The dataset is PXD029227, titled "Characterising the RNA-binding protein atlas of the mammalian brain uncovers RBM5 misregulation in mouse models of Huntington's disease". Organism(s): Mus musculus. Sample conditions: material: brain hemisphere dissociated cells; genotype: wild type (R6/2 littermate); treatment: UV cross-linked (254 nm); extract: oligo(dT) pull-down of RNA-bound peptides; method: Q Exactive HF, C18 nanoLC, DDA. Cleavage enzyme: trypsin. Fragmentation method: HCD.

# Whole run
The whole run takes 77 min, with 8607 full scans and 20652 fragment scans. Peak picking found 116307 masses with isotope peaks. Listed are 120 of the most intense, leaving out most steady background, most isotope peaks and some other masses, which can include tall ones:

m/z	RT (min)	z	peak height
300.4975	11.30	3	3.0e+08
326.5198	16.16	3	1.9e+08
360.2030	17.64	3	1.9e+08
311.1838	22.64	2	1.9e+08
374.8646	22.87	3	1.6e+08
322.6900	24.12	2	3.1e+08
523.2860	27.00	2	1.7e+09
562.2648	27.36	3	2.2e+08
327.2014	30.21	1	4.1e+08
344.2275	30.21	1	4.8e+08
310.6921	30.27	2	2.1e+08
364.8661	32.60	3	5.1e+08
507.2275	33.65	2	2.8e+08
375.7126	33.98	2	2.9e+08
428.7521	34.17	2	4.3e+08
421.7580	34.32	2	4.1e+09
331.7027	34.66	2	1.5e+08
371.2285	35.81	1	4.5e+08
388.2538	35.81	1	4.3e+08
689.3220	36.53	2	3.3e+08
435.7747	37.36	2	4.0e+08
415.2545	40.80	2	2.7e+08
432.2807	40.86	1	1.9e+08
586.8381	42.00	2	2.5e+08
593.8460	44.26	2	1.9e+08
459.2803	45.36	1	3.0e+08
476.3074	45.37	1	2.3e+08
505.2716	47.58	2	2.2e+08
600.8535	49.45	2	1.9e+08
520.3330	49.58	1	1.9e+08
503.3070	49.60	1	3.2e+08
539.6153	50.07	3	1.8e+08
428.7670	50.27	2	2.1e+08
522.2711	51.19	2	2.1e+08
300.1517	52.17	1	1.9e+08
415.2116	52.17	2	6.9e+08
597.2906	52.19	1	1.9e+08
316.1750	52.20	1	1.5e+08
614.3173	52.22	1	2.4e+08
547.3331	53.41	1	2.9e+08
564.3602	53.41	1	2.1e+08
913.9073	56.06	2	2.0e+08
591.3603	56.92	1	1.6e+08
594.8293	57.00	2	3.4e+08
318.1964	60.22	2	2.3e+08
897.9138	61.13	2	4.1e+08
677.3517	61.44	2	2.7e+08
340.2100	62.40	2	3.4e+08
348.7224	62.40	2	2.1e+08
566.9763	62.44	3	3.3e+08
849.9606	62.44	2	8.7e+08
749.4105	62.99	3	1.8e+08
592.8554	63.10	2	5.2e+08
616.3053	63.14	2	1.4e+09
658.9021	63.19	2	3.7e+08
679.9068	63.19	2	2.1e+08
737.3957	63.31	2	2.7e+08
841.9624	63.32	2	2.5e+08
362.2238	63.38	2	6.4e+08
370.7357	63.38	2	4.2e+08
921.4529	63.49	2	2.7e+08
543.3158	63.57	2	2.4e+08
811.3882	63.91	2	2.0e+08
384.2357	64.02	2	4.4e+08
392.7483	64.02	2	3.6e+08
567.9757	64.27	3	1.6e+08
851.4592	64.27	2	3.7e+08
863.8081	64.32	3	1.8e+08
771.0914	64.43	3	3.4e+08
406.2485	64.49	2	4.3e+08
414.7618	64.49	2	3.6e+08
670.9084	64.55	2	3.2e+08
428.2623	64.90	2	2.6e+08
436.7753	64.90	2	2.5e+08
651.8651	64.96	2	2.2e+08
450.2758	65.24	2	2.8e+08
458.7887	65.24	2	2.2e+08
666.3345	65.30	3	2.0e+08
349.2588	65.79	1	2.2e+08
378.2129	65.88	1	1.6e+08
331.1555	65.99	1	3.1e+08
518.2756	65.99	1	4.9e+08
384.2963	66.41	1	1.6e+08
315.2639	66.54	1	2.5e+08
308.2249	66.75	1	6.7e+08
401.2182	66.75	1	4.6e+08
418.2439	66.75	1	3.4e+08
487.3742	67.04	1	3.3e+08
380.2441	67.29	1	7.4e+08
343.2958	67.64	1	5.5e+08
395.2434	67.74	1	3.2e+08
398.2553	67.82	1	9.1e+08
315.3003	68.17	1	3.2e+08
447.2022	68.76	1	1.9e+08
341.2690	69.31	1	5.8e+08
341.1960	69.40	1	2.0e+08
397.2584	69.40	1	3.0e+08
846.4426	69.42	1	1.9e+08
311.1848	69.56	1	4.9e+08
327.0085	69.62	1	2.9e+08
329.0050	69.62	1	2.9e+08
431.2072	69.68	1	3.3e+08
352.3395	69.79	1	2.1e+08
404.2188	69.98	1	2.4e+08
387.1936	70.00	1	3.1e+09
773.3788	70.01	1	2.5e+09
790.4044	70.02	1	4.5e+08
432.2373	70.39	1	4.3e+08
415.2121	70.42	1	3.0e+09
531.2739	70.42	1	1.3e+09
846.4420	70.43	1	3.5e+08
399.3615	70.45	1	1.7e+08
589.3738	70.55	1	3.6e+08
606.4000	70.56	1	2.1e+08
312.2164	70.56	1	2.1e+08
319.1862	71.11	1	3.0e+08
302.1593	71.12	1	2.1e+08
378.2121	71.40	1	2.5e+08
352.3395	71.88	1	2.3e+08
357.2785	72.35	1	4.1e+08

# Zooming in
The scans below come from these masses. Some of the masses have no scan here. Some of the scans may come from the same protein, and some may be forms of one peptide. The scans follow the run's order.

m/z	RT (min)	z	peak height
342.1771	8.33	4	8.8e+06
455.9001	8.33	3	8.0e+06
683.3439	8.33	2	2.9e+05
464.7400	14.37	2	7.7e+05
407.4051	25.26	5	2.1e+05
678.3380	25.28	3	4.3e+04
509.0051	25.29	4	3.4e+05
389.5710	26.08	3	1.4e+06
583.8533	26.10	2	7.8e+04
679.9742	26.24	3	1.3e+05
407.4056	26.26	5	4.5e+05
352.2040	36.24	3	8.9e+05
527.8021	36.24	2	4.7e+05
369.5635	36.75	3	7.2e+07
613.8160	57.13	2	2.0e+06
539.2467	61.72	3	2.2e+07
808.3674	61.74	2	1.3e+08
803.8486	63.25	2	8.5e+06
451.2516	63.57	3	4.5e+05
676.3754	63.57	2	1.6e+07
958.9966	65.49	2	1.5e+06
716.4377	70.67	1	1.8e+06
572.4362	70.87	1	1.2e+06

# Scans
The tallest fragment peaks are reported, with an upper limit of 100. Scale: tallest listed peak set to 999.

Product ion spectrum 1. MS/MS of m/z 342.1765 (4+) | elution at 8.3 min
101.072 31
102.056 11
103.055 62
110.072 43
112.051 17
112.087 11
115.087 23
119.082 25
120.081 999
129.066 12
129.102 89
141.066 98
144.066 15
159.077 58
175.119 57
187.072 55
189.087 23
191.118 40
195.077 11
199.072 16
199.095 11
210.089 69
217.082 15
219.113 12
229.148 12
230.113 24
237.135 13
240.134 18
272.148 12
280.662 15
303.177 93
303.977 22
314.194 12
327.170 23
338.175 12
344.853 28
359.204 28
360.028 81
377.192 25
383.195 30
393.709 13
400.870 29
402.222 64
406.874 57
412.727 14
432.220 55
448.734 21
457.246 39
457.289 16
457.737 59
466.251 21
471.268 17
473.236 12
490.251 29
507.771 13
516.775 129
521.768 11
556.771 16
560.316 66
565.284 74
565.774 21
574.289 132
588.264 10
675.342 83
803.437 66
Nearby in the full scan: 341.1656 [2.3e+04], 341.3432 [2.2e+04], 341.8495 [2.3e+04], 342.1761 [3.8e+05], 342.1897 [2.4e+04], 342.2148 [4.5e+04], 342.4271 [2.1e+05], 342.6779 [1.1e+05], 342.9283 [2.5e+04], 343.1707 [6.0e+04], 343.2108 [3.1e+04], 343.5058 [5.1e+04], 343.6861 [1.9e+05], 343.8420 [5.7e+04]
Peaks accounted for:
y1 +R 175.12
y2 +Q 303.18
y3 +E 432.22
y4 +K 560.32
y4++ 280.66
y5 +D 675.34
y5++ 338.18
y6 +K 803.44
y6++ 402.22
y7++ +Q 466.25
y8++ +T 516.78
y8+++ 344.85
y9++ +D 574.29
y9+++ 383.20
y10+++ +A 406.87
b2 +FA 219.11
y4-NH3++ 272.15
y6-NH3++ 393.71
y7-H2O++ 457.25
y7-NH3++ 457.74
y8-H2O++ 507.77
y9-H2O++ 565.28
y9-NH3++ 565.77
a2 191.12
internal-AD-CO 159.08
internal-AD 187.07
internal-DT-CO 189.09
internal-DT-H2O 199.07
internal-DT 217.08
internal-TQ 230.11
internal-DTQK 473.24
imm(Q) 101.07
imm(E) 102.06
imm(R-NH3) 112.09
imm(F) 120.08
Possible peptides:
1. FADTQKDKEQR, high, 99%
Source protein: CUGBP Elav-like family member 2 (Celf2, Q9Z0H4)

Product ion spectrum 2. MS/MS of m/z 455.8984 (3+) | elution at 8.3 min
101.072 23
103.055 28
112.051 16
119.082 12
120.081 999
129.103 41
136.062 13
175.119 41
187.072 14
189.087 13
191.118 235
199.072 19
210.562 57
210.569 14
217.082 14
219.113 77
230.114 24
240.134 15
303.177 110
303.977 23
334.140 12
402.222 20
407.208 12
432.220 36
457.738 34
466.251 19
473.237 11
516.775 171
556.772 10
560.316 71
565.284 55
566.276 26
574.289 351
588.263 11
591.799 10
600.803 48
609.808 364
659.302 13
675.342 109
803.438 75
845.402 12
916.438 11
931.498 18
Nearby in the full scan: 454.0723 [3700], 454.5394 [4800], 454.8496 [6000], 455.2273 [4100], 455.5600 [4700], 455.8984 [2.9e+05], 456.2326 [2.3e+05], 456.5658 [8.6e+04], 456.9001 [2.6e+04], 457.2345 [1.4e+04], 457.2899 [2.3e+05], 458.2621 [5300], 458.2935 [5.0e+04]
The same neutral mass as scan 1, in a different charge state and at about the same time. Recurring here: scan 1's y3, y4, y5, y6, y6++, y7++, y8++ and y9++.
Peaks accounted for:
y1 +R 175.12
y2 +Q 303.18
y3 +E 432.22
y4 +K 560.32
y5 +D 675.34
y6 +K 803.44
y6++ 402.22
y7 +Q 931.50
y7++ 466.25
y8++ +T 516.78
y9++ +D 574.29
y10++ +A 609.81
b2 +FA 219.11
b3 +D 334.14
y7-NH3++ 457.74
y9-H2O++ 565.28
y10-H2O++ 600.80
a2 191.12
internal-AD 187.07
internal-DT-CO 189.09
internal-DT-H2O 199.07
internal-DT 217.08
internal-TQ 230.11
internal-DTQK 473.24
imm(Q) 101.07
imm(F) 120.08
Possible peptides:
1. FADTQKDKEQR, high, 99%
Source protein: CUGBP Elav-like family member 2 (Celf2, Q9Z0H4)

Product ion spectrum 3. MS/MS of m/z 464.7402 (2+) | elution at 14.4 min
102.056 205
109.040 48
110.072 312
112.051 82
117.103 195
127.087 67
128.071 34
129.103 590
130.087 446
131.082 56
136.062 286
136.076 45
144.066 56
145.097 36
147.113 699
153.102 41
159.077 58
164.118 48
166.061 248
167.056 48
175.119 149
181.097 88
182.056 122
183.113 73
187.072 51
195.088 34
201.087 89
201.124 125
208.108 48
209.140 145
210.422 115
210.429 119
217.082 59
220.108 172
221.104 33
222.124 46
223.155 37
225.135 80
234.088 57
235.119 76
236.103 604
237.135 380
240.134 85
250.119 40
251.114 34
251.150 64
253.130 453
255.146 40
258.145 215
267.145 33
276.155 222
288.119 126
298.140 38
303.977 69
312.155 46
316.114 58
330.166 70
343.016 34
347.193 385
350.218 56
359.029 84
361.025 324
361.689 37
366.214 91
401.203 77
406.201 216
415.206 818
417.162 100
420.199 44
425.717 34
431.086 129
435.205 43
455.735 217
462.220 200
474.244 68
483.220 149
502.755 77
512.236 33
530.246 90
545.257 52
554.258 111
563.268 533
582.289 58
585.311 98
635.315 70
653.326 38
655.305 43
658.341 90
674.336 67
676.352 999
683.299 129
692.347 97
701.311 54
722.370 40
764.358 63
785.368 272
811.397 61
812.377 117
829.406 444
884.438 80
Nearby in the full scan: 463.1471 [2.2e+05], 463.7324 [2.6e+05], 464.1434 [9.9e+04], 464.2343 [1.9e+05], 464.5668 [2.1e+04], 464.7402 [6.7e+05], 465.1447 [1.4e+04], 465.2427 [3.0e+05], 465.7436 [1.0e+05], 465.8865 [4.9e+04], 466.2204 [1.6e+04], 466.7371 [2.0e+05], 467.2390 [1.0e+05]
Peaks accounted for:
y1 +K 147.11
y2 +E 276.16
y3 +A 347.19
y4 +D 462.22
y5 +T 563.27
y6 +L 676.35
y7 +H[+15.9949] 829.41
y7++ 415.21
b2 +VH[+15.9949] 253.13
b3 +L 366.21
b5 +TD 582.29
b6 +A 653.33
y1-H2O 129.10
y1-NH3 130.09
y2-H2O 258.15
y3-NH3 330.17
y5-H2O 545.26
y6-H2O 658.34
y7-H2O 811.40
y7-NH3 812.38
y7-H2O++ 406.20
b2-H2O 235.12
b6-H2O 635.32
b7-H2O 764.36
a2 225.14
prec-H2O++ 455.74
internal-DA-CO 159.08
internal-DA 187.07
internal-AE 201.09
internal-TD 217.08
internal-H[+15.9949]L 267.15
internal-TDA 288.12
internal-DAE 316.11
internal-LTDA 401.20
internal-TDAE 417.16
internal-H[+15.9949]LTD 483.22
imm(E) 102.06
imm(H) 110.07
Possible peptides:
1. VH[+15.9949]LTDAEK, medium, 75%
2. other, very low, 25%
Source protein: Hemoglobin subunit beta-1 (Hbb-b1, P02088) (or a close relative), if the peptide is right

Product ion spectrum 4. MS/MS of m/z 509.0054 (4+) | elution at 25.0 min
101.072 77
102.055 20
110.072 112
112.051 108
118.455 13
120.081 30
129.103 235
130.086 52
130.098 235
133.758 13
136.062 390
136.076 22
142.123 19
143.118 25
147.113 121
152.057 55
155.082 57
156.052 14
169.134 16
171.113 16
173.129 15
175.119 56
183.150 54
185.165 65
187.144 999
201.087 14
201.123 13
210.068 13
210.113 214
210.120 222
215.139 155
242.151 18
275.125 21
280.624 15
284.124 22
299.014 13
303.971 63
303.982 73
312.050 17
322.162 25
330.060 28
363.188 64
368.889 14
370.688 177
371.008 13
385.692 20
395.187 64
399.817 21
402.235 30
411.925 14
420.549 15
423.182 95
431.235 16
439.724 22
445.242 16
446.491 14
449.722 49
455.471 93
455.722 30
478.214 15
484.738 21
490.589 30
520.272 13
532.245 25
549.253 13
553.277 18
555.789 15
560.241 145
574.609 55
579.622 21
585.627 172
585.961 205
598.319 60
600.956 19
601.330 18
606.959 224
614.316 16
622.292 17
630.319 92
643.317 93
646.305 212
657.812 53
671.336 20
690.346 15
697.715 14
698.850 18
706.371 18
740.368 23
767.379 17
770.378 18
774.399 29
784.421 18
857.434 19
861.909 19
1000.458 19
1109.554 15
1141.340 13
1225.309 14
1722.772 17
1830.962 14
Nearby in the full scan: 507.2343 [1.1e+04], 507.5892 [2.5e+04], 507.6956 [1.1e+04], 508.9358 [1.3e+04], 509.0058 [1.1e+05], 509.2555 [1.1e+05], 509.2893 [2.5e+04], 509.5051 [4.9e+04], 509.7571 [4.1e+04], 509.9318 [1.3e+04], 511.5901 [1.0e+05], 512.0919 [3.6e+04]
Peaks accounted for:
y1 +K 147.11
y3 +SE 363.19
y4 +D 478.21
y5 +A 549.25
y6 +P 646.31
y7 +K 774.40
y11++ 630.32
y11+++ 420.55
y12++ +H 698.85
y13++ +H 767.38
y15+++ +GM 574.61
y16+++ +P 606.96
y16++++ 455.47
b2 +TL 215.14
y1-H2O 129.10
y1-NH3 130.09
y8-CH4SO 857.43
y11-CH4SO++ 598.32
a2 187.14
internal-PAD 284.12
internal-PGMH 423.18
internal-PGMHH 560.24
imm(Q) 101.07
imm(E) 102.06
imm(H) 110.07
y16++++ M+1 455.72
Possible peptides:
1. TLPGMHHPIQM[+15.9949]KPADSEK, high, 99%
Source protein: CUGBP Elav-like family member 2 (Celf2, Q9Z0H4)

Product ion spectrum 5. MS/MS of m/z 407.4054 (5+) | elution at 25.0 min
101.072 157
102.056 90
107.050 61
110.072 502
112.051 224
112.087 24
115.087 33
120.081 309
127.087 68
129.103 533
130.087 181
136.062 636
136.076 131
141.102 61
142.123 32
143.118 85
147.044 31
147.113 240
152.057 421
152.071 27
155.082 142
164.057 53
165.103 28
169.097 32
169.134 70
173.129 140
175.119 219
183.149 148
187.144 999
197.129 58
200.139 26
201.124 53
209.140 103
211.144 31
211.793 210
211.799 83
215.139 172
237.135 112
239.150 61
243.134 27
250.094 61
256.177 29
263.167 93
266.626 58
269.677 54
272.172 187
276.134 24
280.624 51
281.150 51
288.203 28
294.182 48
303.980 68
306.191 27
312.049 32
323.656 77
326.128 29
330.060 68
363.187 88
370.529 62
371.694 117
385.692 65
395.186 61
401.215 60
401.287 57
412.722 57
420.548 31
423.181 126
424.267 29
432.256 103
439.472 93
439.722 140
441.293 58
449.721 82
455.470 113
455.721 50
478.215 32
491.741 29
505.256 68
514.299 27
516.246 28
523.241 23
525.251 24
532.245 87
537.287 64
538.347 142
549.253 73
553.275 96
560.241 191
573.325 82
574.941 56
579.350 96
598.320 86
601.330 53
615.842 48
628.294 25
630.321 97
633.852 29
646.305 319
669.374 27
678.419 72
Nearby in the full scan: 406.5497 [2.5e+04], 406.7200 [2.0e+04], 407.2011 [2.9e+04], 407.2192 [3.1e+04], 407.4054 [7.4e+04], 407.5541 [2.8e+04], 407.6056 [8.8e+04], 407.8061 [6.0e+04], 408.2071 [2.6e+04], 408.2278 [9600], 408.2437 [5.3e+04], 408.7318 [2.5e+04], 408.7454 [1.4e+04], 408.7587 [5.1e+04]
Same neutral mass as scan 4, in a different charge state and at about the same time. The peaks in common include that scan's b2, y1, y3, y4, y5, y6, y11++ and y11+++.
Peaks accounted for:
y1 +K 147.11
y3 +SE 363.19
y4 +D 478.22
y5 +A 549.25
y6 +P 646.31
y6++ 323.66
y9++ +QM[+15.9949]K 525.25
y11++ +PI 630.32
y11+++ 420.55
b2 +TL 215.14
y1-H2O 129.10
y1-NH3 130.09
y6-H2O 628.29
y9-H2O++ 516.25
y11-CH4SO++ 598.32
b2-H2O 197.13
b3-H2O 294.18
a2 187.14
internal-GMH 326.13
internal-PGMH 423.18
internal-PGMHH 560.24
imm(Q) 101.07
imm(E) 102.06
imm(H) 110.07
Possible peptides:
1. TLPGMHHPIQM[+15.9949]KPADSEK, fairly high, 90%
Source protein: CUGBP Elav-like family member 2 (Celf2, Q9Z0H4)

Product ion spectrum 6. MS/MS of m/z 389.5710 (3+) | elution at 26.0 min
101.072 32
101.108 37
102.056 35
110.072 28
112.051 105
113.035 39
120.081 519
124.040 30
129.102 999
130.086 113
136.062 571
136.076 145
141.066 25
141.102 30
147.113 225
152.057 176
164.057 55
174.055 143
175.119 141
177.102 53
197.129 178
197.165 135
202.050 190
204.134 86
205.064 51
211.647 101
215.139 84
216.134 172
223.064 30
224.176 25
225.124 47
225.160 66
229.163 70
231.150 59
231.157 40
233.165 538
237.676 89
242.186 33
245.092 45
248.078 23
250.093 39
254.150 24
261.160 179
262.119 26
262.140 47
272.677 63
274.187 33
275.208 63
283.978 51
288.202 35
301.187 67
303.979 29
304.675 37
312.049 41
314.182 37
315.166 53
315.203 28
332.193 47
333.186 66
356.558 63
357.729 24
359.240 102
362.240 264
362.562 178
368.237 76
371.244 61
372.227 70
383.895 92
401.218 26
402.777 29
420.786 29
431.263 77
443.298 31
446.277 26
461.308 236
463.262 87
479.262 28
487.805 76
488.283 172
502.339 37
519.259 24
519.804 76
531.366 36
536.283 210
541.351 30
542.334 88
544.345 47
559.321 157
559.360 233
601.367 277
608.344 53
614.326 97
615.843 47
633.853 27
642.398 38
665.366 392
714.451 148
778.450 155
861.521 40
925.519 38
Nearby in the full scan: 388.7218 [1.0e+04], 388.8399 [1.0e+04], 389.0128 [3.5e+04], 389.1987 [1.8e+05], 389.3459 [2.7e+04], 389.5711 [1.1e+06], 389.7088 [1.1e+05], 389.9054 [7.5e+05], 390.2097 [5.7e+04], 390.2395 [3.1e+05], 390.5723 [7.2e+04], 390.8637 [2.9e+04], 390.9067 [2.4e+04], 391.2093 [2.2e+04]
Peaks accounted for:
y1 +K 147.11
y2 +K 275.21
y3 +S 362.24
y4 +V 461.31
y4++ 231.16
y5 +M[+15.9949] 608.34
y5++ 304.68
y6 +G 665.37
y6++ 333.19
y7 +I 778.45
y8 +F 925.52
y8++ 463.26
y9++ +L 519.80
b2 +KL 242.19
b4 +FI 502.34
b5 +G 559.36
y1-H2O 129.10
y1-NH3 130.09
y4-H2O 443.30
y5-CH4SO 544.35
y5-CH4SO++ 272.68
y6-CH4SO 601.37
y6-CH4SO++ 301.19
y7-CH4SO 714.45
y8-CH4SO 861.52
y8-CH4SO++ 431.26
y9-CH4SO++ 487.81
b2-H2O 224.18
b2-NH3 225.16
b3-H2O 371.24
b3-NH3 372.23
b5-H2O 541.35
b5-NH3 542.33
b6-CH4SO 642.40
a1 101.11
a5 531.37
prec-CH4SO+++ 368.24
prec-NH3+++ 383.90
internal-VSK 315.20
imm(F) 120.08
Possible peptides:
1. KLFIGM[+15.9949]VSKK, high, 99%
Source protein: CUGBP Elav-like family member 2 (Celf2, Q9Z0H4)

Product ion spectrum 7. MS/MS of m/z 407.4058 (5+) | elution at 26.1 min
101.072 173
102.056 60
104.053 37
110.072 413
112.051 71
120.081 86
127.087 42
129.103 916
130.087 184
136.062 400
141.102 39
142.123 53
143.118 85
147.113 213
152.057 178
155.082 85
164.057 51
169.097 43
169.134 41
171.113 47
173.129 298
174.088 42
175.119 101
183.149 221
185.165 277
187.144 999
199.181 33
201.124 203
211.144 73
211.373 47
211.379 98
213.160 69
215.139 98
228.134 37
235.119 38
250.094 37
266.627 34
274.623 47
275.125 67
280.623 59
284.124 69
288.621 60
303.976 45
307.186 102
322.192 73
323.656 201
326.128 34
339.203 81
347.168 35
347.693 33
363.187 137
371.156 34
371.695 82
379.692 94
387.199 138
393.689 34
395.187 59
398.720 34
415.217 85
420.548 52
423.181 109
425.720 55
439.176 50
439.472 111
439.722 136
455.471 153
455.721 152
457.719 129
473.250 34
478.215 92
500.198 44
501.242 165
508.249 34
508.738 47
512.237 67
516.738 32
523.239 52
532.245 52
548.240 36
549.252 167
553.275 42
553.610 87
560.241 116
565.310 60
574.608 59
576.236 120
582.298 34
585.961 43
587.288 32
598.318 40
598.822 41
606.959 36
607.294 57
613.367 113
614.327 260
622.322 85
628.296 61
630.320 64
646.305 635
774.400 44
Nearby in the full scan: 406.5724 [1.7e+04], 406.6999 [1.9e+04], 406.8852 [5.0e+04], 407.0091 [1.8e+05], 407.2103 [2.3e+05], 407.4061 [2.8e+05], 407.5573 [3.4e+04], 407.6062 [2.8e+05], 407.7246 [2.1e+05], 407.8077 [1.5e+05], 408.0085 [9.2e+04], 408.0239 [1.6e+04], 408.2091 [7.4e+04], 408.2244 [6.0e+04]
Same neutral mass as scan 4, in a different charge state. Shared peaks include that scan's y4, y5, y6, y7, y11++, y11+++, y15+++ and y16+++.
Peaks accounted for:
y1 +K 147.11
y3 +SE 363.19
y4 +D 478.22
y5 +A 549.25
y6 +P 646.31
y6++ 323.66
y7 +K 774.40
y11++ 630.32
y11+++ 420.55
y15+++ 574.61
y16+++ +P 606.96
b2 +TL 215.14
y1-H2O 129.10
y1-NH3 130.09
y6-H2O 628.30
y9-NH3++ 516.74
y11-CH4SO++ 598.32
a2 187.14
internal-PAD 284.12
internal-GMH 326.13
internal-PIQ 339.20
internal-PADS 371.16
internal-PGMH 423.18
internal-PADSE 500.20
internal-PGMHH 560.24
imm(Q) 101.07
imm(E) 102.06
imm(M) 104.05
imm(H) 110.07
y11-CH4SO++ M+1 598.82
y16+++ M+1 607.29
Possible peptides:
1. TLPGMHHPIQM[+15.9949]KPADSEK, medium, 65%
2. TLPGM[+15.9949]HHPIQMKPADSEK, very low, 35%
Source protein: CUGBP Elav-like family member 2 (Celf2, Q9Z0H4)

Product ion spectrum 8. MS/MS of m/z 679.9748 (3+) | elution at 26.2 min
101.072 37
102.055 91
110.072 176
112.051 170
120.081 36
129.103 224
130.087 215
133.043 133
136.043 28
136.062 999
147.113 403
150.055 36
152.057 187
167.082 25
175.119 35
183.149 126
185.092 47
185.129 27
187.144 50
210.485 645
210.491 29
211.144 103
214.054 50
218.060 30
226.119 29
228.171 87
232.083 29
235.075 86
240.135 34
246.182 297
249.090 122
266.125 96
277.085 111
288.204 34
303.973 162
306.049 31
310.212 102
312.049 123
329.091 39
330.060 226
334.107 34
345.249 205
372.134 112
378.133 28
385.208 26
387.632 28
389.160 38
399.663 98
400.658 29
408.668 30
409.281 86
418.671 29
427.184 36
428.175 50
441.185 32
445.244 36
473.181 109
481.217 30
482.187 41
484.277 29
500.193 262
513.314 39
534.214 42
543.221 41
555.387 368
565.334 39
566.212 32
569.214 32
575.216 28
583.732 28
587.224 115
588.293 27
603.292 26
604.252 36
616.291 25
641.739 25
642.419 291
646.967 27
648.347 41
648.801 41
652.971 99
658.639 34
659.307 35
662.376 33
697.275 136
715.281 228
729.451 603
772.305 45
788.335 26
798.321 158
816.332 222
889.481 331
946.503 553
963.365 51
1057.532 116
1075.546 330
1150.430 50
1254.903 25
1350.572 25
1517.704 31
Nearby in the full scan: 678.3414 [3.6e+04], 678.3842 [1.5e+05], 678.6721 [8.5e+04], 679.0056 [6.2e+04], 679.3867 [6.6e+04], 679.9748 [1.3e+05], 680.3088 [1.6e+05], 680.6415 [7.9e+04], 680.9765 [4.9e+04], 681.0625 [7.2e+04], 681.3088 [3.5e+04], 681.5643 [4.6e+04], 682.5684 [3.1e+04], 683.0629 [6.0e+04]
Peaks accounted for:
y1 +K 147.11
y2 +V 246.18
y3 +V 345.25
y5 +PI 555.39
y6 +S 642.42
y7 +S 729.45
y8 +C[+57.0215] 889.48
y8++ 445.24
y9 +G 946.50
y10 +E 1075.55
b2 +AM[+31.9898] 235.08
b3 +H 372.13
b4 +Q 500.19
b5 +S 587.22
b6 +Q 715.28
b7 +T 816.33
b7++ 408.67
b8 +M[+15.9949] 963.37
b8++ 482.19
b10++ +EG 575.22
y1-H2O 129.10
y1-NH3 130.09
y2-H2O 228.17
y10-H2O 1057.53
b5-H2O 569.21
b6-H2O 697.28
b7-H2O 798.32
b7-H2O++ 399.66
b8-H2O++ 473.18
b10-H2O++ 566.21
a7 788.34
prec-CH4SO+++ 658.64
internal-SP-H2O 167.08
internal-PI-CO 183.15
internal-SP 185.09
internal-PI 211.14
internal-GC[+57.0215] 218.06
internal-TM[+15.9949] 249.09
internal-HQ 266.13
internal-M[+15.9949]E 277.09
internal-PIV 310.21
internal-M[+15.9949]EG 334.11
internal-TM[+15.9949]E 378.13
internal-SSPI 385.21
internal-PIVV 409.28
internal-HQSQ 481.22
imm(Q) 101.07
imm(E) 102.06
imm(H) 110.07
imm(C(cam)) 133.04
Possible peptides:
1. AM[+31.9898]HQSQTM[+15.9949]EGC[+57.0215]SSPIVVK, fairly high, 90%
Source protein: CUGBP Elav-like family member 2 (Celf2, Q9Z0H4)

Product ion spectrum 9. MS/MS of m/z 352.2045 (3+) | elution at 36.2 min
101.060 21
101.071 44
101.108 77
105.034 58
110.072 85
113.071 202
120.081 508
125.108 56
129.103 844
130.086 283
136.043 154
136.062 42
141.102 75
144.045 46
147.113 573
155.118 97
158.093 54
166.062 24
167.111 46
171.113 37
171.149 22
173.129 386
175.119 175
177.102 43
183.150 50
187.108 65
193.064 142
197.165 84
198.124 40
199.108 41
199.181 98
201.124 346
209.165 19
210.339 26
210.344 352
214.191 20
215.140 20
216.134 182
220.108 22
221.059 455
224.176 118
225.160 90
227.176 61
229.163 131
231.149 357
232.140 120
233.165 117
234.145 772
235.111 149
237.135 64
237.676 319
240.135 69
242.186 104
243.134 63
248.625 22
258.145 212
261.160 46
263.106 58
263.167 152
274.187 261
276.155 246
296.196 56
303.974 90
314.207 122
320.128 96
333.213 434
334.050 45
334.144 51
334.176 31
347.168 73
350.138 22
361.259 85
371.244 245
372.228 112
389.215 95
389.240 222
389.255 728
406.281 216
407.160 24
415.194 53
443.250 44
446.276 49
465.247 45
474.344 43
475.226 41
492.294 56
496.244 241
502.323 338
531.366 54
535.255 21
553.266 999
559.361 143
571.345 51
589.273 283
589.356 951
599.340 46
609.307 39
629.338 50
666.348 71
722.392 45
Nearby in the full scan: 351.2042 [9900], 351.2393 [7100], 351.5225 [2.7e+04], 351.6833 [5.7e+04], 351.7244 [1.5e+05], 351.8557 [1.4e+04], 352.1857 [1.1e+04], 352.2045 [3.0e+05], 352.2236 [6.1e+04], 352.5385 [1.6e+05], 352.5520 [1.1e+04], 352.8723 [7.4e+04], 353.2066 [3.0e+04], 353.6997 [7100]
Against scan 6, the neutral mass is about 112.10 Da lighter. Recurring here: scan 6's b2, b5 and y1. Shifted by that mass, divided by the ion's charge: that scan's y5 to 496.24 (y4 here), y5++ to 248.63 (y4++ here), y6 to 553.27 (y5 here), y7 to 666.35 (y6 here).
Peaks accounted for:
y1 +K 147.11
y2 +S 234.15
y3 +V 333.21
y3++ 167.11
y4 +M[+31.9898] 496.24
y4++ 248.63
y5 +G 553.27
y6 +I 666.35
b2 +KL 242.19
b3 +F 389.26
b5 +IG 559.36
b6 +M[+31.9898] 722.39
y1-H2O 129.10
y1-NH3 130.09
y2-H2O 216.13
y5-H2O 535.26
b2-H2O 224.18
b2-NH3 225.16
b3-H2O 371.24
b3-NH3 372.23
a1 101.11
a2 214.19
a3 361.26
a5 531.37
internal-GM[+31.9898]V 320.13
internal-IGM[+31.9898] 334.14
internal-M[+31.9898]VS 350.14
internal-GM[+31.9898]VS 407.16
imm(F) 120.08
Possible peptides:
1. KLFIGM[+31.9898]VSK, fairly high, 90%
Source protein: CUGBP Elav-like family member 2 (Celf2, Q9Z0H4)

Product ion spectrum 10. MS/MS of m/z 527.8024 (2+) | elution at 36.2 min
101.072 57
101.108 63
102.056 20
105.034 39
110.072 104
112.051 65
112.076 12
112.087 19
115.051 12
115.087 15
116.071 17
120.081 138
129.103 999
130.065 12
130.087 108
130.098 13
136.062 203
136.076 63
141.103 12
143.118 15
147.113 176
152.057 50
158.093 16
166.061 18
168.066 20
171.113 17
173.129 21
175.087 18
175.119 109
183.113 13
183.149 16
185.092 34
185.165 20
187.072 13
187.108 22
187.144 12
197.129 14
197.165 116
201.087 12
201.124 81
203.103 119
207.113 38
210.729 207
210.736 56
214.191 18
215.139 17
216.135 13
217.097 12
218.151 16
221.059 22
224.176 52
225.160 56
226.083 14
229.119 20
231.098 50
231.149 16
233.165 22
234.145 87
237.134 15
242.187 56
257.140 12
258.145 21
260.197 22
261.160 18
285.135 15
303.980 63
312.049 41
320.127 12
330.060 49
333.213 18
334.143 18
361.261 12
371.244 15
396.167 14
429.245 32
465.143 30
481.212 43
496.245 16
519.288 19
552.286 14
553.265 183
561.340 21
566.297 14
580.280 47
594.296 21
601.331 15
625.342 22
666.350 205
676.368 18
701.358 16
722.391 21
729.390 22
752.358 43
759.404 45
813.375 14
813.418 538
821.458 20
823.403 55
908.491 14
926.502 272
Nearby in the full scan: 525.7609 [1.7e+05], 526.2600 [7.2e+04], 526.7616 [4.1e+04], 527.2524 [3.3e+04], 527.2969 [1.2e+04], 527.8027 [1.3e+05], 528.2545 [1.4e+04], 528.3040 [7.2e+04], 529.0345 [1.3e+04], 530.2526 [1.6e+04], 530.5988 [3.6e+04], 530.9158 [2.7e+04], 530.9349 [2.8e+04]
Same neutral mass as scan 9, in a different charge state and at about the same time. The peaks in common include scan 9's b2, b6, y1, y2, y3, y4, y5 and y6.
Peaks accounted for:
y1 +K 147.11
y2 +S 234.15
y3 +V 333.21
y4 +M[+31.9898] 496.25
y5 +G 553.27
y6 +I 666.35
y7 +F 813.42
y8 +L 926.50
b2 +KL 242.19
b6 722.39
b7 +V 821.46
b8 +S 908.49
y1-H2O 129.10
y1-NH3 130.09
y2-H2O 216.14
b2-H2O 224.18
b2-NH3 225.16
b3-H2O 371.24
a1 101.11
a2 214.19
a3 361.26
prec-NH3++ 519.29
internal-GM[+31.9898]V 320.13
internal-IGM[+31.9898] 334.14
internal-FIGM[+31.9898] 481.21
imm(F) 120.08
Possible peptides:
1. KLFIGM[+31.9898]VSK, fairly high, 90%
Source protein: CUGBP Elav-like family member 2 (Celf2, Q9Z0H4)

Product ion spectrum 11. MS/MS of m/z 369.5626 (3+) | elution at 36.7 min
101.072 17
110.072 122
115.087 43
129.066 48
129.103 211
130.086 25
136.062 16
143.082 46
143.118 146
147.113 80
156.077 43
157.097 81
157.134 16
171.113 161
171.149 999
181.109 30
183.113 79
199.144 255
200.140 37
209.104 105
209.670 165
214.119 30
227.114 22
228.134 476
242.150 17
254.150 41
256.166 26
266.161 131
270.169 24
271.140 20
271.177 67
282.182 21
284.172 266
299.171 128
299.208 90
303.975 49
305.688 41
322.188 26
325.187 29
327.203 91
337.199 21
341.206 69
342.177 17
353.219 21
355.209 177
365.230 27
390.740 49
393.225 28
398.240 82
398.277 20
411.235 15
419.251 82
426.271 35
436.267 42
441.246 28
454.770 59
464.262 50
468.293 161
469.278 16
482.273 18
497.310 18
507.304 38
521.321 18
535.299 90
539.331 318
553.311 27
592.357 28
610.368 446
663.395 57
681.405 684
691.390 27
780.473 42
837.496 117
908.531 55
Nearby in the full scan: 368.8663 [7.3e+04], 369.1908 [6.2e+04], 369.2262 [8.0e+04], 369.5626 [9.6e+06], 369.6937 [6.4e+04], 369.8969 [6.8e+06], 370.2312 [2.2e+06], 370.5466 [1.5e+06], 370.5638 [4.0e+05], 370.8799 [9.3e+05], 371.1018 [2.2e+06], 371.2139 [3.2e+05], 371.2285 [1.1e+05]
Peaks accounted for:
y1 +K 147.11
y2 +H 284.17
y3 +A 355.21
y4 +L 468.29
y5 +A 539.33
y5++ 270.17
y6 +A 610.37
y6++ 305.69
y7 +A 681.41
y7++ 341.21
y8 +V 780.47
y8++ 390.74
y9 +G 837.50
y9++ 419.25
y10 +A 908.53
y10++ 454.77
b2 +VV 199.14
b4 +AG 327.20
b5 +V 426.27
b6 +A 497.31
y1-H2O 129.10
y1-NH3 130.09
y2-H2O 266.16
y3-H2O 337.20
a2 171.15
a4 299.21
a5 398.28
internal-AG-CO 101.07
internal-AA-CO 115.09
internal-AG 129.07
internal-AA 143.08
internal-VA-CO 143.12
internal-GV 157.10
internal-VA 171.11
internal-AH-CO 181.11
internal-AH 209.10
internal-AAA 214.12
internal-VAG 228.13
internal-VAA 242.15
internal-AAL 256.17
internal-AGVA 299.17
internal-LAH 322.19
internal-ALAH 393.23
imm(H) 110.07
Possible peptides:
1. VVAGVAAALAHK, high, 99%
Source protein: a variant or close relative of Hemoglobin subunit beta-1 (Hbb-b1, P02088)

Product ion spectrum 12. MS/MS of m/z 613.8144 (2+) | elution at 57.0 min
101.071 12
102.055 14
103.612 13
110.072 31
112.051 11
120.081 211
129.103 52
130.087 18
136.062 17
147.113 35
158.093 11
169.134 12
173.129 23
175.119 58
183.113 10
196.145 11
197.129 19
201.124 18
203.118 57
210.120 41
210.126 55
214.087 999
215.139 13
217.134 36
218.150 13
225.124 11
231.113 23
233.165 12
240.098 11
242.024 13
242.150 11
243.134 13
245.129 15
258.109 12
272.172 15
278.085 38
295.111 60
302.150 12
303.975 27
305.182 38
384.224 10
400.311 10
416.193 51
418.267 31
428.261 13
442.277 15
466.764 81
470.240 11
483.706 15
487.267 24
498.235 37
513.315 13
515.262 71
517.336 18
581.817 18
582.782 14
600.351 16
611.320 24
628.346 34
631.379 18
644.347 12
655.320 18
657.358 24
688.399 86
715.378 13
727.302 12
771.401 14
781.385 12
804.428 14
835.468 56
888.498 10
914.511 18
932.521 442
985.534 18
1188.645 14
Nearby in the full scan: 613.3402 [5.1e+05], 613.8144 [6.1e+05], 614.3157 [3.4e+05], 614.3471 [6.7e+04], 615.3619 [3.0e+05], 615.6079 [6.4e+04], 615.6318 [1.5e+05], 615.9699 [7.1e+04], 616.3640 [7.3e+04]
Peaks accounted for:
y1 +K 147.11
y2 +A 218.15
y3 +S 305.18
y4 +I 418.27
y5 +V 517.34
y6 +N 631.38
y7 +G 688.40
y8 +F 835.47
y9 +P 932.52
y9++ 466.76
b2 +FM[+15.9949] 295.11
y1-H2O 129.10
y1-NH3 130.09
y2-NH3 201.12
y9-H2O 914.51
b2-CH4SO 231.11
prec-CH4SO++ 581.82
internal-PFG 302.15
internal-GNVI 384.22
internal-PFGN 416.19
internal-PFGNV 515.26
internal-PFGNVI 628.35
imm(F) 120.08
Possible peptides:
1. FM[+15.9949]PFGNVISAK, high, 99%
Source protein: CUGBP Elav-like family member 2 (Celf2, Q9Z0H4)

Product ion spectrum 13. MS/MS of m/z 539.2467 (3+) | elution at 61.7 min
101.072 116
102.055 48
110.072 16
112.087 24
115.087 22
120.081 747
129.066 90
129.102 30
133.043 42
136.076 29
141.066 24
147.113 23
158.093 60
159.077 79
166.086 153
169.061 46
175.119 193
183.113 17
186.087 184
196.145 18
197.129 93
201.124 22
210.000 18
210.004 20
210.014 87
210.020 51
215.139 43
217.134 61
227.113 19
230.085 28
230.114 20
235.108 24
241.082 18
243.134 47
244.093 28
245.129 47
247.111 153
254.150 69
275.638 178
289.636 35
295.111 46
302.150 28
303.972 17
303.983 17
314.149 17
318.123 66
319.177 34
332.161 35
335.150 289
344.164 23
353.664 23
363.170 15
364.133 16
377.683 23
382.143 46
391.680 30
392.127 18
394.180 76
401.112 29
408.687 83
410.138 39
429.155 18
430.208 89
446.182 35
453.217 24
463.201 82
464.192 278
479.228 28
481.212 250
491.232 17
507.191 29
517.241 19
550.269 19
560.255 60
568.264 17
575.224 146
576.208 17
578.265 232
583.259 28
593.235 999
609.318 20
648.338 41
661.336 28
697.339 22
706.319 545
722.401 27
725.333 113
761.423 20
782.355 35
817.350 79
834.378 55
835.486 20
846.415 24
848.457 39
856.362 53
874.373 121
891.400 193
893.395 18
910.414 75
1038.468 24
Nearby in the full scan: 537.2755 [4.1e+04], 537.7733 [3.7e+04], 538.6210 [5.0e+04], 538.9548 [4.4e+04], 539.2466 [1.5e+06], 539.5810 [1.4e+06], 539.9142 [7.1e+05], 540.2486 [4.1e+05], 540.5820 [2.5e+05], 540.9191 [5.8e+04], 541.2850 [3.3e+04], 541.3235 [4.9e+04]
Peaks accounted for:
y1 +R 175.12
y2 +C[+57.0215] 335.15
y3 +E 464.19
y4 +E 593.24
y5 +I 706.32
y5++ 353.66
y6 +Q 834.38
y7 +G 891.40
y8 +F 1038.47
y9++ +P 568.26
b2 +VM[+15.9949] 247.11
b3 +F 394.18
b4 +S 481.21
b5 +P 578.27
b6 +F 725.33
b7 +G 782.36
b8 +Q 910.41
y1-NH3 158.09
y2-NH3 318.12
y3-H2O 446.18
y4-H2O 575.22
y4-NH3 576.21
y6-NH3 817.35
y6-H2O++ 408.69
y7-NH3 874.37
b2-CH4SO 183.11
b4-H2O 463.20
b5-H2O 560.26
b6-CH4SO 661.34
b8-CH4SO 846.42
b8-NH3 893.40
a4 453.22
a5 550.27
a6 697.34
internal-GQ 186.09
internal-IE-CO 215.14
internal-PF-CO 217.13
internal-FS 235.11
internal-IE 243.13
internal-PF 245.13
internal-M[+15.9949]F 295.11
internal-PFG 302.15
internal-FSP-H2O 314.15
internal-FSP 332.16
internal-M[+15.9949]FS-H2O 364.13
internal-M[+15.9949]FS 382.14
internal-PFGQ 430.21
internal-FSPF 479.23
imm(Q) 101.07
imm(E) 102.06
imm(R-NH3) 112.09
imm(F) 120.08
imm(C(cam)) 133.04
Possible peptides:
1. VM[+15.9949]FSPFGQIEEC[+57.0215]R, high, 99%
Source protein: CUGBP Elav-like family member 2 (Celf2, Q9Z0H4)

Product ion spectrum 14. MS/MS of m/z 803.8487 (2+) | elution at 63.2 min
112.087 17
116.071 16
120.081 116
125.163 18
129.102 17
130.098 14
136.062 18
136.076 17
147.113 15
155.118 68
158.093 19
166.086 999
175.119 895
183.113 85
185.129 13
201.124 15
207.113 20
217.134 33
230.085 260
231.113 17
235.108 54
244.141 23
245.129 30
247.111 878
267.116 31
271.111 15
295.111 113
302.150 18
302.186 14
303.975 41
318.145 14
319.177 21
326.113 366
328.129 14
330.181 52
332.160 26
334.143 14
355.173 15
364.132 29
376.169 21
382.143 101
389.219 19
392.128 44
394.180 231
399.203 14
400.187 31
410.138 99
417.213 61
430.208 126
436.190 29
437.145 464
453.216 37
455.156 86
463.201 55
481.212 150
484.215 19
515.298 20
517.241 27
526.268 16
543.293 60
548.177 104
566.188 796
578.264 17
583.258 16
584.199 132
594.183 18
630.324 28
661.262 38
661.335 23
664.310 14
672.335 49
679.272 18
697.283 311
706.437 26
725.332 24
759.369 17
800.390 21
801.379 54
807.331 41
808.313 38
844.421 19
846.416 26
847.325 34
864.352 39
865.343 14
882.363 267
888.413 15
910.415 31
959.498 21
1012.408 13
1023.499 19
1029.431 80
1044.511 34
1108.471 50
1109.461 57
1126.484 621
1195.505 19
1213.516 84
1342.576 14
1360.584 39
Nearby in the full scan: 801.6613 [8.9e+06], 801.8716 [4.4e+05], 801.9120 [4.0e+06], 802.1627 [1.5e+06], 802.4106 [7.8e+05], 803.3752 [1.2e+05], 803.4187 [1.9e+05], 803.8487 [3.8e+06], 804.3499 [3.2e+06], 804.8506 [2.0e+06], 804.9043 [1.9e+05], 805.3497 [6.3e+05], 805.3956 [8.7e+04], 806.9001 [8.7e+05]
Against scan 13, the neutral mass is about 9.04 Da lighter. The peaks in common include that scan's b2, b3, b4, b5, b6, b8 and y1. Moved by the same mass: scan 13's y2 to 326.11, y3 to 455.16, y4 to 584.20, y5 to 697.28, y7 to 882.36.
Peaks accounted for:
y1 +R 175.12
y2 +C[+47.9847] 326.11
y3 +E 455.16
y4 +E 584.20
y5 +I 697.28
y7 +GQ 882.36
y8 +F 1029.43
y9 +P 1126.48
y10 +S 1213.52
y11 +F 1360.58
b2 +VM[+15.9949] 247.11
b3 +F 394.18
b4 +S 481.21
b5 +P 578.26
b6 +F 725.33
b8 +GQ 910.42
b9 +I 1023.50
y1-NH3 158.09
y3-H2O 437.15
y4-H2O 566.19
y5-H2O 679.27
y6-H2O 807.33
y6-NH3 808.31
y7-H2O 864.35
y7-NH3 865.34
y8-NH3 1012.41
y9-H2O 1108.47
y9-NH3 1109.46
y10-H2O 1195.51
y11-H2O 1342.58
b2-CH4SO 183.11
b3-CH4SO 330.18
b3-H2O 376.17
b4-CH4SO 417.21
b4-H2O 463.20
b6-CH4SO 661.34
b8-CH4SO 846.42
b9-CH4SO 959.50
a4 453.22
internal-FS-CO 207.11
internal-PF-CO 217.13
internal-FS 235.11
internal-PF 245.13
internal-M[+15.9949]F-CO 267.12
internal-M[+15.9949]F 295.11
internal-PFG 302.15
internal-FSP 332.16
internal-M[+15.9949]FS-H2O 364.13
internal-M[+15.9949]FS 382.14
internal-PFGQ 430.21
internal-PFGQI 543.29
internal-PFGQIE 672.34
imm(R-NH3) 112.09
imm(F) 120.08
Possible peptides:
1. VM[+15.9949]FSPFGQIEEC[+47.9847]R, fairly high, 90%
Source protein: CUGBP Elav-like family member 2 (Celf2, Q9Z0H4)

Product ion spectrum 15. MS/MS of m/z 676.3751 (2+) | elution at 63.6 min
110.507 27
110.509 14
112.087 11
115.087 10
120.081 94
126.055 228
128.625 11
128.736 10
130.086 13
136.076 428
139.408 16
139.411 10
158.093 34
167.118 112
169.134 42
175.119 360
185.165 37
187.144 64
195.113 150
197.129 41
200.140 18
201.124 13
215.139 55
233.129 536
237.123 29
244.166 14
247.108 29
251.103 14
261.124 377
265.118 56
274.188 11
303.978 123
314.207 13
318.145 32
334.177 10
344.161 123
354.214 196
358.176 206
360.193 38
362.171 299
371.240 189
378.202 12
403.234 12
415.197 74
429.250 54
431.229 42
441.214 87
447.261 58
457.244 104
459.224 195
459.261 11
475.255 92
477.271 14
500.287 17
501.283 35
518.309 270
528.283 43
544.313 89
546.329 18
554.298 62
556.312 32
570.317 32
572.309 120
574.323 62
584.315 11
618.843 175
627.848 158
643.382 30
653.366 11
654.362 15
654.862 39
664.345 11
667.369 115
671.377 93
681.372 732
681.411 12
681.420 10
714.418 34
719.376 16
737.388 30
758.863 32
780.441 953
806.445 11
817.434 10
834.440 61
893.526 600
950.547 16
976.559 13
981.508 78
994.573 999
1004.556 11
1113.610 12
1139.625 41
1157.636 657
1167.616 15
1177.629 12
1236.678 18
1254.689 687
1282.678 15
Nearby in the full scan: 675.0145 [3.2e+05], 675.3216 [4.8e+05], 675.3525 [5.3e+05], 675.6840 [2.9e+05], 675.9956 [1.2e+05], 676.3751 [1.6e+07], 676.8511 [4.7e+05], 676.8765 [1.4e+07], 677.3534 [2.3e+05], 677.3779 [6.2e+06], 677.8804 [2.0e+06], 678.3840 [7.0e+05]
Peaks accounted for:
y1 +R 175.12
y2 +V 274.19
y3 +P 371.24
y4 +F 518.31
y5 +Y 681.37
y6 +V 780.44
y7 +I 893.53
y8 +T 994.57
y9 +Y 1157.64
y10 +P 1254.69
y10++ 627.85
b2 +PP 195.11
b3 +Y 358.18
b4 +T 459.22
b5 +I 572.31
b6 +V 671.38
b7 +Y 834.44
b8 +F 981.51
b10 +PV 1177.63
y1-NH3 158.09
y3-NH3 354.21
y4-NH3 501.28
y5-NH3 664.35
y8-H2O 976.56
y9-H2O 1139.63
y9-H2O++ 570.32
y10-H2O 1236.68
y10-H2O++ 618.84
b4-H2O 441.21
b5-H2O 554.30
b6-H2O 653.37
a2 167.12
a4 431.23
a5 544.31
a6 643.38
a7 806.45
prec-H2O++ 667.37
internal-PV-CO 169.13
internal-TI-CO 187.14
internal-PV 197.13
internal-TI 215.14
internal-PY-CO 233.13
internal-YT-CO 237.12
internal-YT-H2O 247.11
internal-PY 261.12
internal-YT 265.12
internal-TIV 314.21
internal-PYT-H2O 344.16
internal-YTI-H2O 360.19
internal-PYT 362.17
internal-YTI 378.20
internal-PYTI 475.26
internal-YTIV 477.27
internal-PYTIV 574.32
internal-PYTIVY 737.39
imm(R-NH3) 112.09
imm(F) 120.08
imm(Y) 136.08
Possible peptides:
1. PPYTIVYFPVR, high, 99%
Source protein: Glutathione S-transferase P 1 (Gstp1, P19157)

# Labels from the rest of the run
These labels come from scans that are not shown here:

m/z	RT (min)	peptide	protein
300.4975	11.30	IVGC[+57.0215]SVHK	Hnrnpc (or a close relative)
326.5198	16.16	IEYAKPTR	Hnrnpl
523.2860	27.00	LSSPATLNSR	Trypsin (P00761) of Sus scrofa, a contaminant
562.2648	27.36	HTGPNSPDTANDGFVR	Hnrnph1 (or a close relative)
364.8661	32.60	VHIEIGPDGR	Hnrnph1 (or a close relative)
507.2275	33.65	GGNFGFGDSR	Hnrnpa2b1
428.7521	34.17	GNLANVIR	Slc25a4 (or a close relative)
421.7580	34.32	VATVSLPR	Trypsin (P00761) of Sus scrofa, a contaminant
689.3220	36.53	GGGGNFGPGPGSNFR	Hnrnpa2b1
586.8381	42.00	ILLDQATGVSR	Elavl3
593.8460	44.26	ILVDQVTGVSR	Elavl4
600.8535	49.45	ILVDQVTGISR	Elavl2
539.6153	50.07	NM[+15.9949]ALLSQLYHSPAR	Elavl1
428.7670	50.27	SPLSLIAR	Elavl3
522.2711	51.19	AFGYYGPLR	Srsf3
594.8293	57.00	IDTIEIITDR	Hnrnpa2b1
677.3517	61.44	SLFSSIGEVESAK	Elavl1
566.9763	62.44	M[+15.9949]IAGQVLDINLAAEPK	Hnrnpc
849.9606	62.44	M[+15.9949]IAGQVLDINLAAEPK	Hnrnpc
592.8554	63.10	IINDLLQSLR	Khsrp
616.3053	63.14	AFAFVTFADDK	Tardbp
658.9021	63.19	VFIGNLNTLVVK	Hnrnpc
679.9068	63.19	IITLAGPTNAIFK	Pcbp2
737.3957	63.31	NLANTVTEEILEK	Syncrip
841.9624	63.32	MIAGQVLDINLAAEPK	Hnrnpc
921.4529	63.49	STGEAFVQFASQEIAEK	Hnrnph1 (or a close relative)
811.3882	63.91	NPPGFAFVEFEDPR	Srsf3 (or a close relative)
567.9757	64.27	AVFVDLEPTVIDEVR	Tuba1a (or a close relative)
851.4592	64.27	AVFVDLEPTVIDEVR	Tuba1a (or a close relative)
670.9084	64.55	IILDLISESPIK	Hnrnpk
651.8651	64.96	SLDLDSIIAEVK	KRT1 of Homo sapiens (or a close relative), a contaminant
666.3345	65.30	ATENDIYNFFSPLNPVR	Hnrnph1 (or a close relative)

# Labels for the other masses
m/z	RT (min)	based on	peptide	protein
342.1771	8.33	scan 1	FADTQKDKEQR	Celf2
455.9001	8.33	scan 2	FADTQKDKEQR	Celf2
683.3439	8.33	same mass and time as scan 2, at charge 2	FADTQKDKEQR	Celf2
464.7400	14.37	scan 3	VH[+15.9949]LTDAEK (uncertain)	Hbb-b1 (or a close relative), if the peptide is right
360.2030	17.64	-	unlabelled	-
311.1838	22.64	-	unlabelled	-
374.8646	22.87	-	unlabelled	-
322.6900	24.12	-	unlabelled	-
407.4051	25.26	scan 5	TLPGMHHPIQM[+15.9949]KPADSEK	Celf2
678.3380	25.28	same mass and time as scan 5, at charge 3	TLPGMHHPIQM[+15.9949]KPADSEK	Celf2
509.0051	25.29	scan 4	TLPGMHHPIQM[+15.9949]KPADSEK	Celf2
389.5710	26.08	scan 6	KLFIGM[+15.9949]VSKK	Celf2
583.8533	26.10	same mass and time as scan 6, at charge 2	KLFIGM[+15.9949]VSKK	Celf2
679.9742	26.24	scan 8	AM[+31.9898]HQSQTM[+15.9949]EGC[+57.0215]SSPIVVK	Celf2
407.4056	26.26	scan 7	TLPGMHHPIQM[+15.9949]KPADSEK (site uncertain)	Celf2
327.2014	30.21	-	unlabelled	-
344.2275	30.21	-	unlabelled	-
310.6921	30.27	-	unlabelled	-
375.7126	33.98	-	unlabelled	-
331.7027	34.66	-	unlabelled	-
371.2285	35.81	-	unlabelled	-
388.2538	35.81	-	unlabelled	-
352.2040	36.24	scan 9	KLFIGM[+31.9898]VSK	Celf2
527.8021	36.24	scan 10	KLFIGM[+31.9898]VSK	Celf2
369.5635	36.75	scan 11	VVAGVAAALAHK	a variant or close relative of Hbb-b1
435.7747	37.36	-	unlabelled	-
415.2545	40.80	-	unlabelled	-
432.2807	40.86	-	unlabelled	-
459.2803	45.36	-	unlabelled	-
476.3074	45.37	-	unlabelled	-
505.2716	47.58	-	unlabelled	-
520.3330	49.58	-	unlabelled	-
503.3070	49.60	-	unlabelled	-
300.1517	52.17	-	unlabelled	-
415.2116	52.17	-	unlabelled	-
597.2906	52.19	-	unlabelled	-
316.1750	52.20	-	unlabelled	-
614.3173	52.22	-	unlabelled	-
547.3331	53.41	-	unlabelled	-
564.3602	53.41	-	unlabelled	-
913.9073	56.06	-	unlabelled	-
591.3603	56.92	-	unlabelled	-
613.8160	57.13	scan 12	FM[+15.9949]PFGNVISAK	Celf2
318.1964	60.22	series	probably an ethoxylated polymer, one of a series with steps of C2H4O	-
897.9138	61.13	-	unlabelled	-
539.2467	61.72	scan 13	VM[+15.9949]FSPFGQIEEC[+57.0215]R	Celf2
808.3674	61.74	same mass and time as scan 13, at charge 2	VM[+15.9949]FSPFGQIEEC[+57.0215]R	Celf2
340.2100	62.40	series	probably an ethoxylated polymer, one of a series with steps of C2H4O	-
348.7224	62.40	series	probably an ethoxylated polymer, one of a series with steps of C2H4O	-
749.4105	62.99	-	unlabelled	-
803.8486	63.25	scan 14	VM[+15.9949]FSPFGQIEEC[+47.9847]R	Celf2
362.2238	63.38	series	probably an ethoxylated polymer, one of a series with steps of C2H4O	-
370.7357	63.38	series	probably an ethoxylated polymer, one of a series with steps of C2H4O	-
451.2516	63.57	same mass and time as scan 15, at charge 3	PPYTIVYFPVR	Gstp1
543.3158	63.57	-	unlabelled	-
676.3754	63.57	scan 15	PPYTIVYFPVR	Gstp1
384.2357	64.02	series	probably an ethoxylated polymer, one of a series with steps of C2H4O	-
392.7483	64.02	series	probably an ethoxylated polymer, one of a series with steps of C2H4O	-
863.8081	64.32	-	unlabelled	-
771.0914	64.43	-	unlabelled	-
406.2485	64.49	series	probably an ethoxylated polymer, one of a series with steps of C2H4O	-
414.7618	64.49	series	probably an ethoxylated polymer, one of a series with steps of C2H4O	-
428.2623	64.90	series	probably an ethoxylated polymer, one of a series with steps of C2H4O	-
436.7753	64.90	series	probably an ethoxylated polymer, one of a series with steps of C2H4O	-
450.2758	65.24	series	probably an ethoxylated polymer, one of a series with steps of C2H4O	-
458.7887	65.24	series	probably an ethoxylated polymer, one of a series with steps of C2H4O	-
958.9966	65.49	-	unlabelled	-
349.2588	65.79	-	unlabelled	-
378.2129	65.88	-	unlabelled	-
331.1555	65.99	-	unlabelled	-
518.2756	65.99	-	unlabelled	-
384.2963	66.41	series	probably an ethoxylated polymer, one of a series with steps of C2H4O	-
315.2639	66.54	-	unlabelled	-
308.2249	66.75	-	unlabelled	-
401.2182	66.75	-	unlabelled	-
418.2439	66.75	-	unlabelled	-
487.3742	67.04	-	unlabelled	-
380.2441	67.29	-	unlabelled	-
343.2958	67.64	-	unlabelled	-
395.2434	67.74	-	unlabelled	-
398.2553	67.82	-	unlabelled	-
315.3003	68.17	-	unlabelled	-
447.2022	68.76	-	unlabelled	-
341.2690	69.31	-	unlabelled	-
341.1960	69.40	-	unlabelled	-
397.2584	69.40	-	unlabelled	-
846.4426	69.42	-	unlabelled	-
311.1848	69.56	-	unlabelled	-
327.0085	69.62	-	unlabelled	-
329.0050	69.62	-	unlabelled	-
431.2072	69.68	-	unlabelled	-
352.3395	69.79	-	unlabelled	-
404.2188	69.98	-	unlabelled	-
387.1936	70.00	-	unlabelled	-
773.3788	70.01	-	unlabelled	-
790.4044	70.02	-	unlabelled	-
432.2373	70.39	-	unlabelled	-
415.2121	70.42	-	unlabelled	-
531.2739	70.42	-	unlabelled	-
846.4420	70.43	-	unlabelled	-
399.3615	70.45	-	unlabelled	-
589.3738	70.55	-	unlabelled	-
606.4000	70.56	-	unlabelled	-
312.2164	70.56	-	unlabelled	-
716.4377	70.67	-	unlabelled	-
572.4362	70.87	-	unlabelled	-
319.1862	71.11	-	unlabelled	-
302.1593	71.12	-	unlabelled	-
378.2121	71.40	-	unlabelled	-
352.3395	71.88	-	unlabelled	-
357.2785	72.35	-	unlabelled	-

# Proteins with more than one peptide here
- Scans 1, 2, 4, 5, 6, 7, 8, 9, 10, 12, 13 and 14: 7 peptides of CUGBP Elav-like family member 2 (Celf2, Q9Z0H4). These scans cover residues 108-125, 133-142, 150-162, 191-219 and 443-453 of its 508 residues.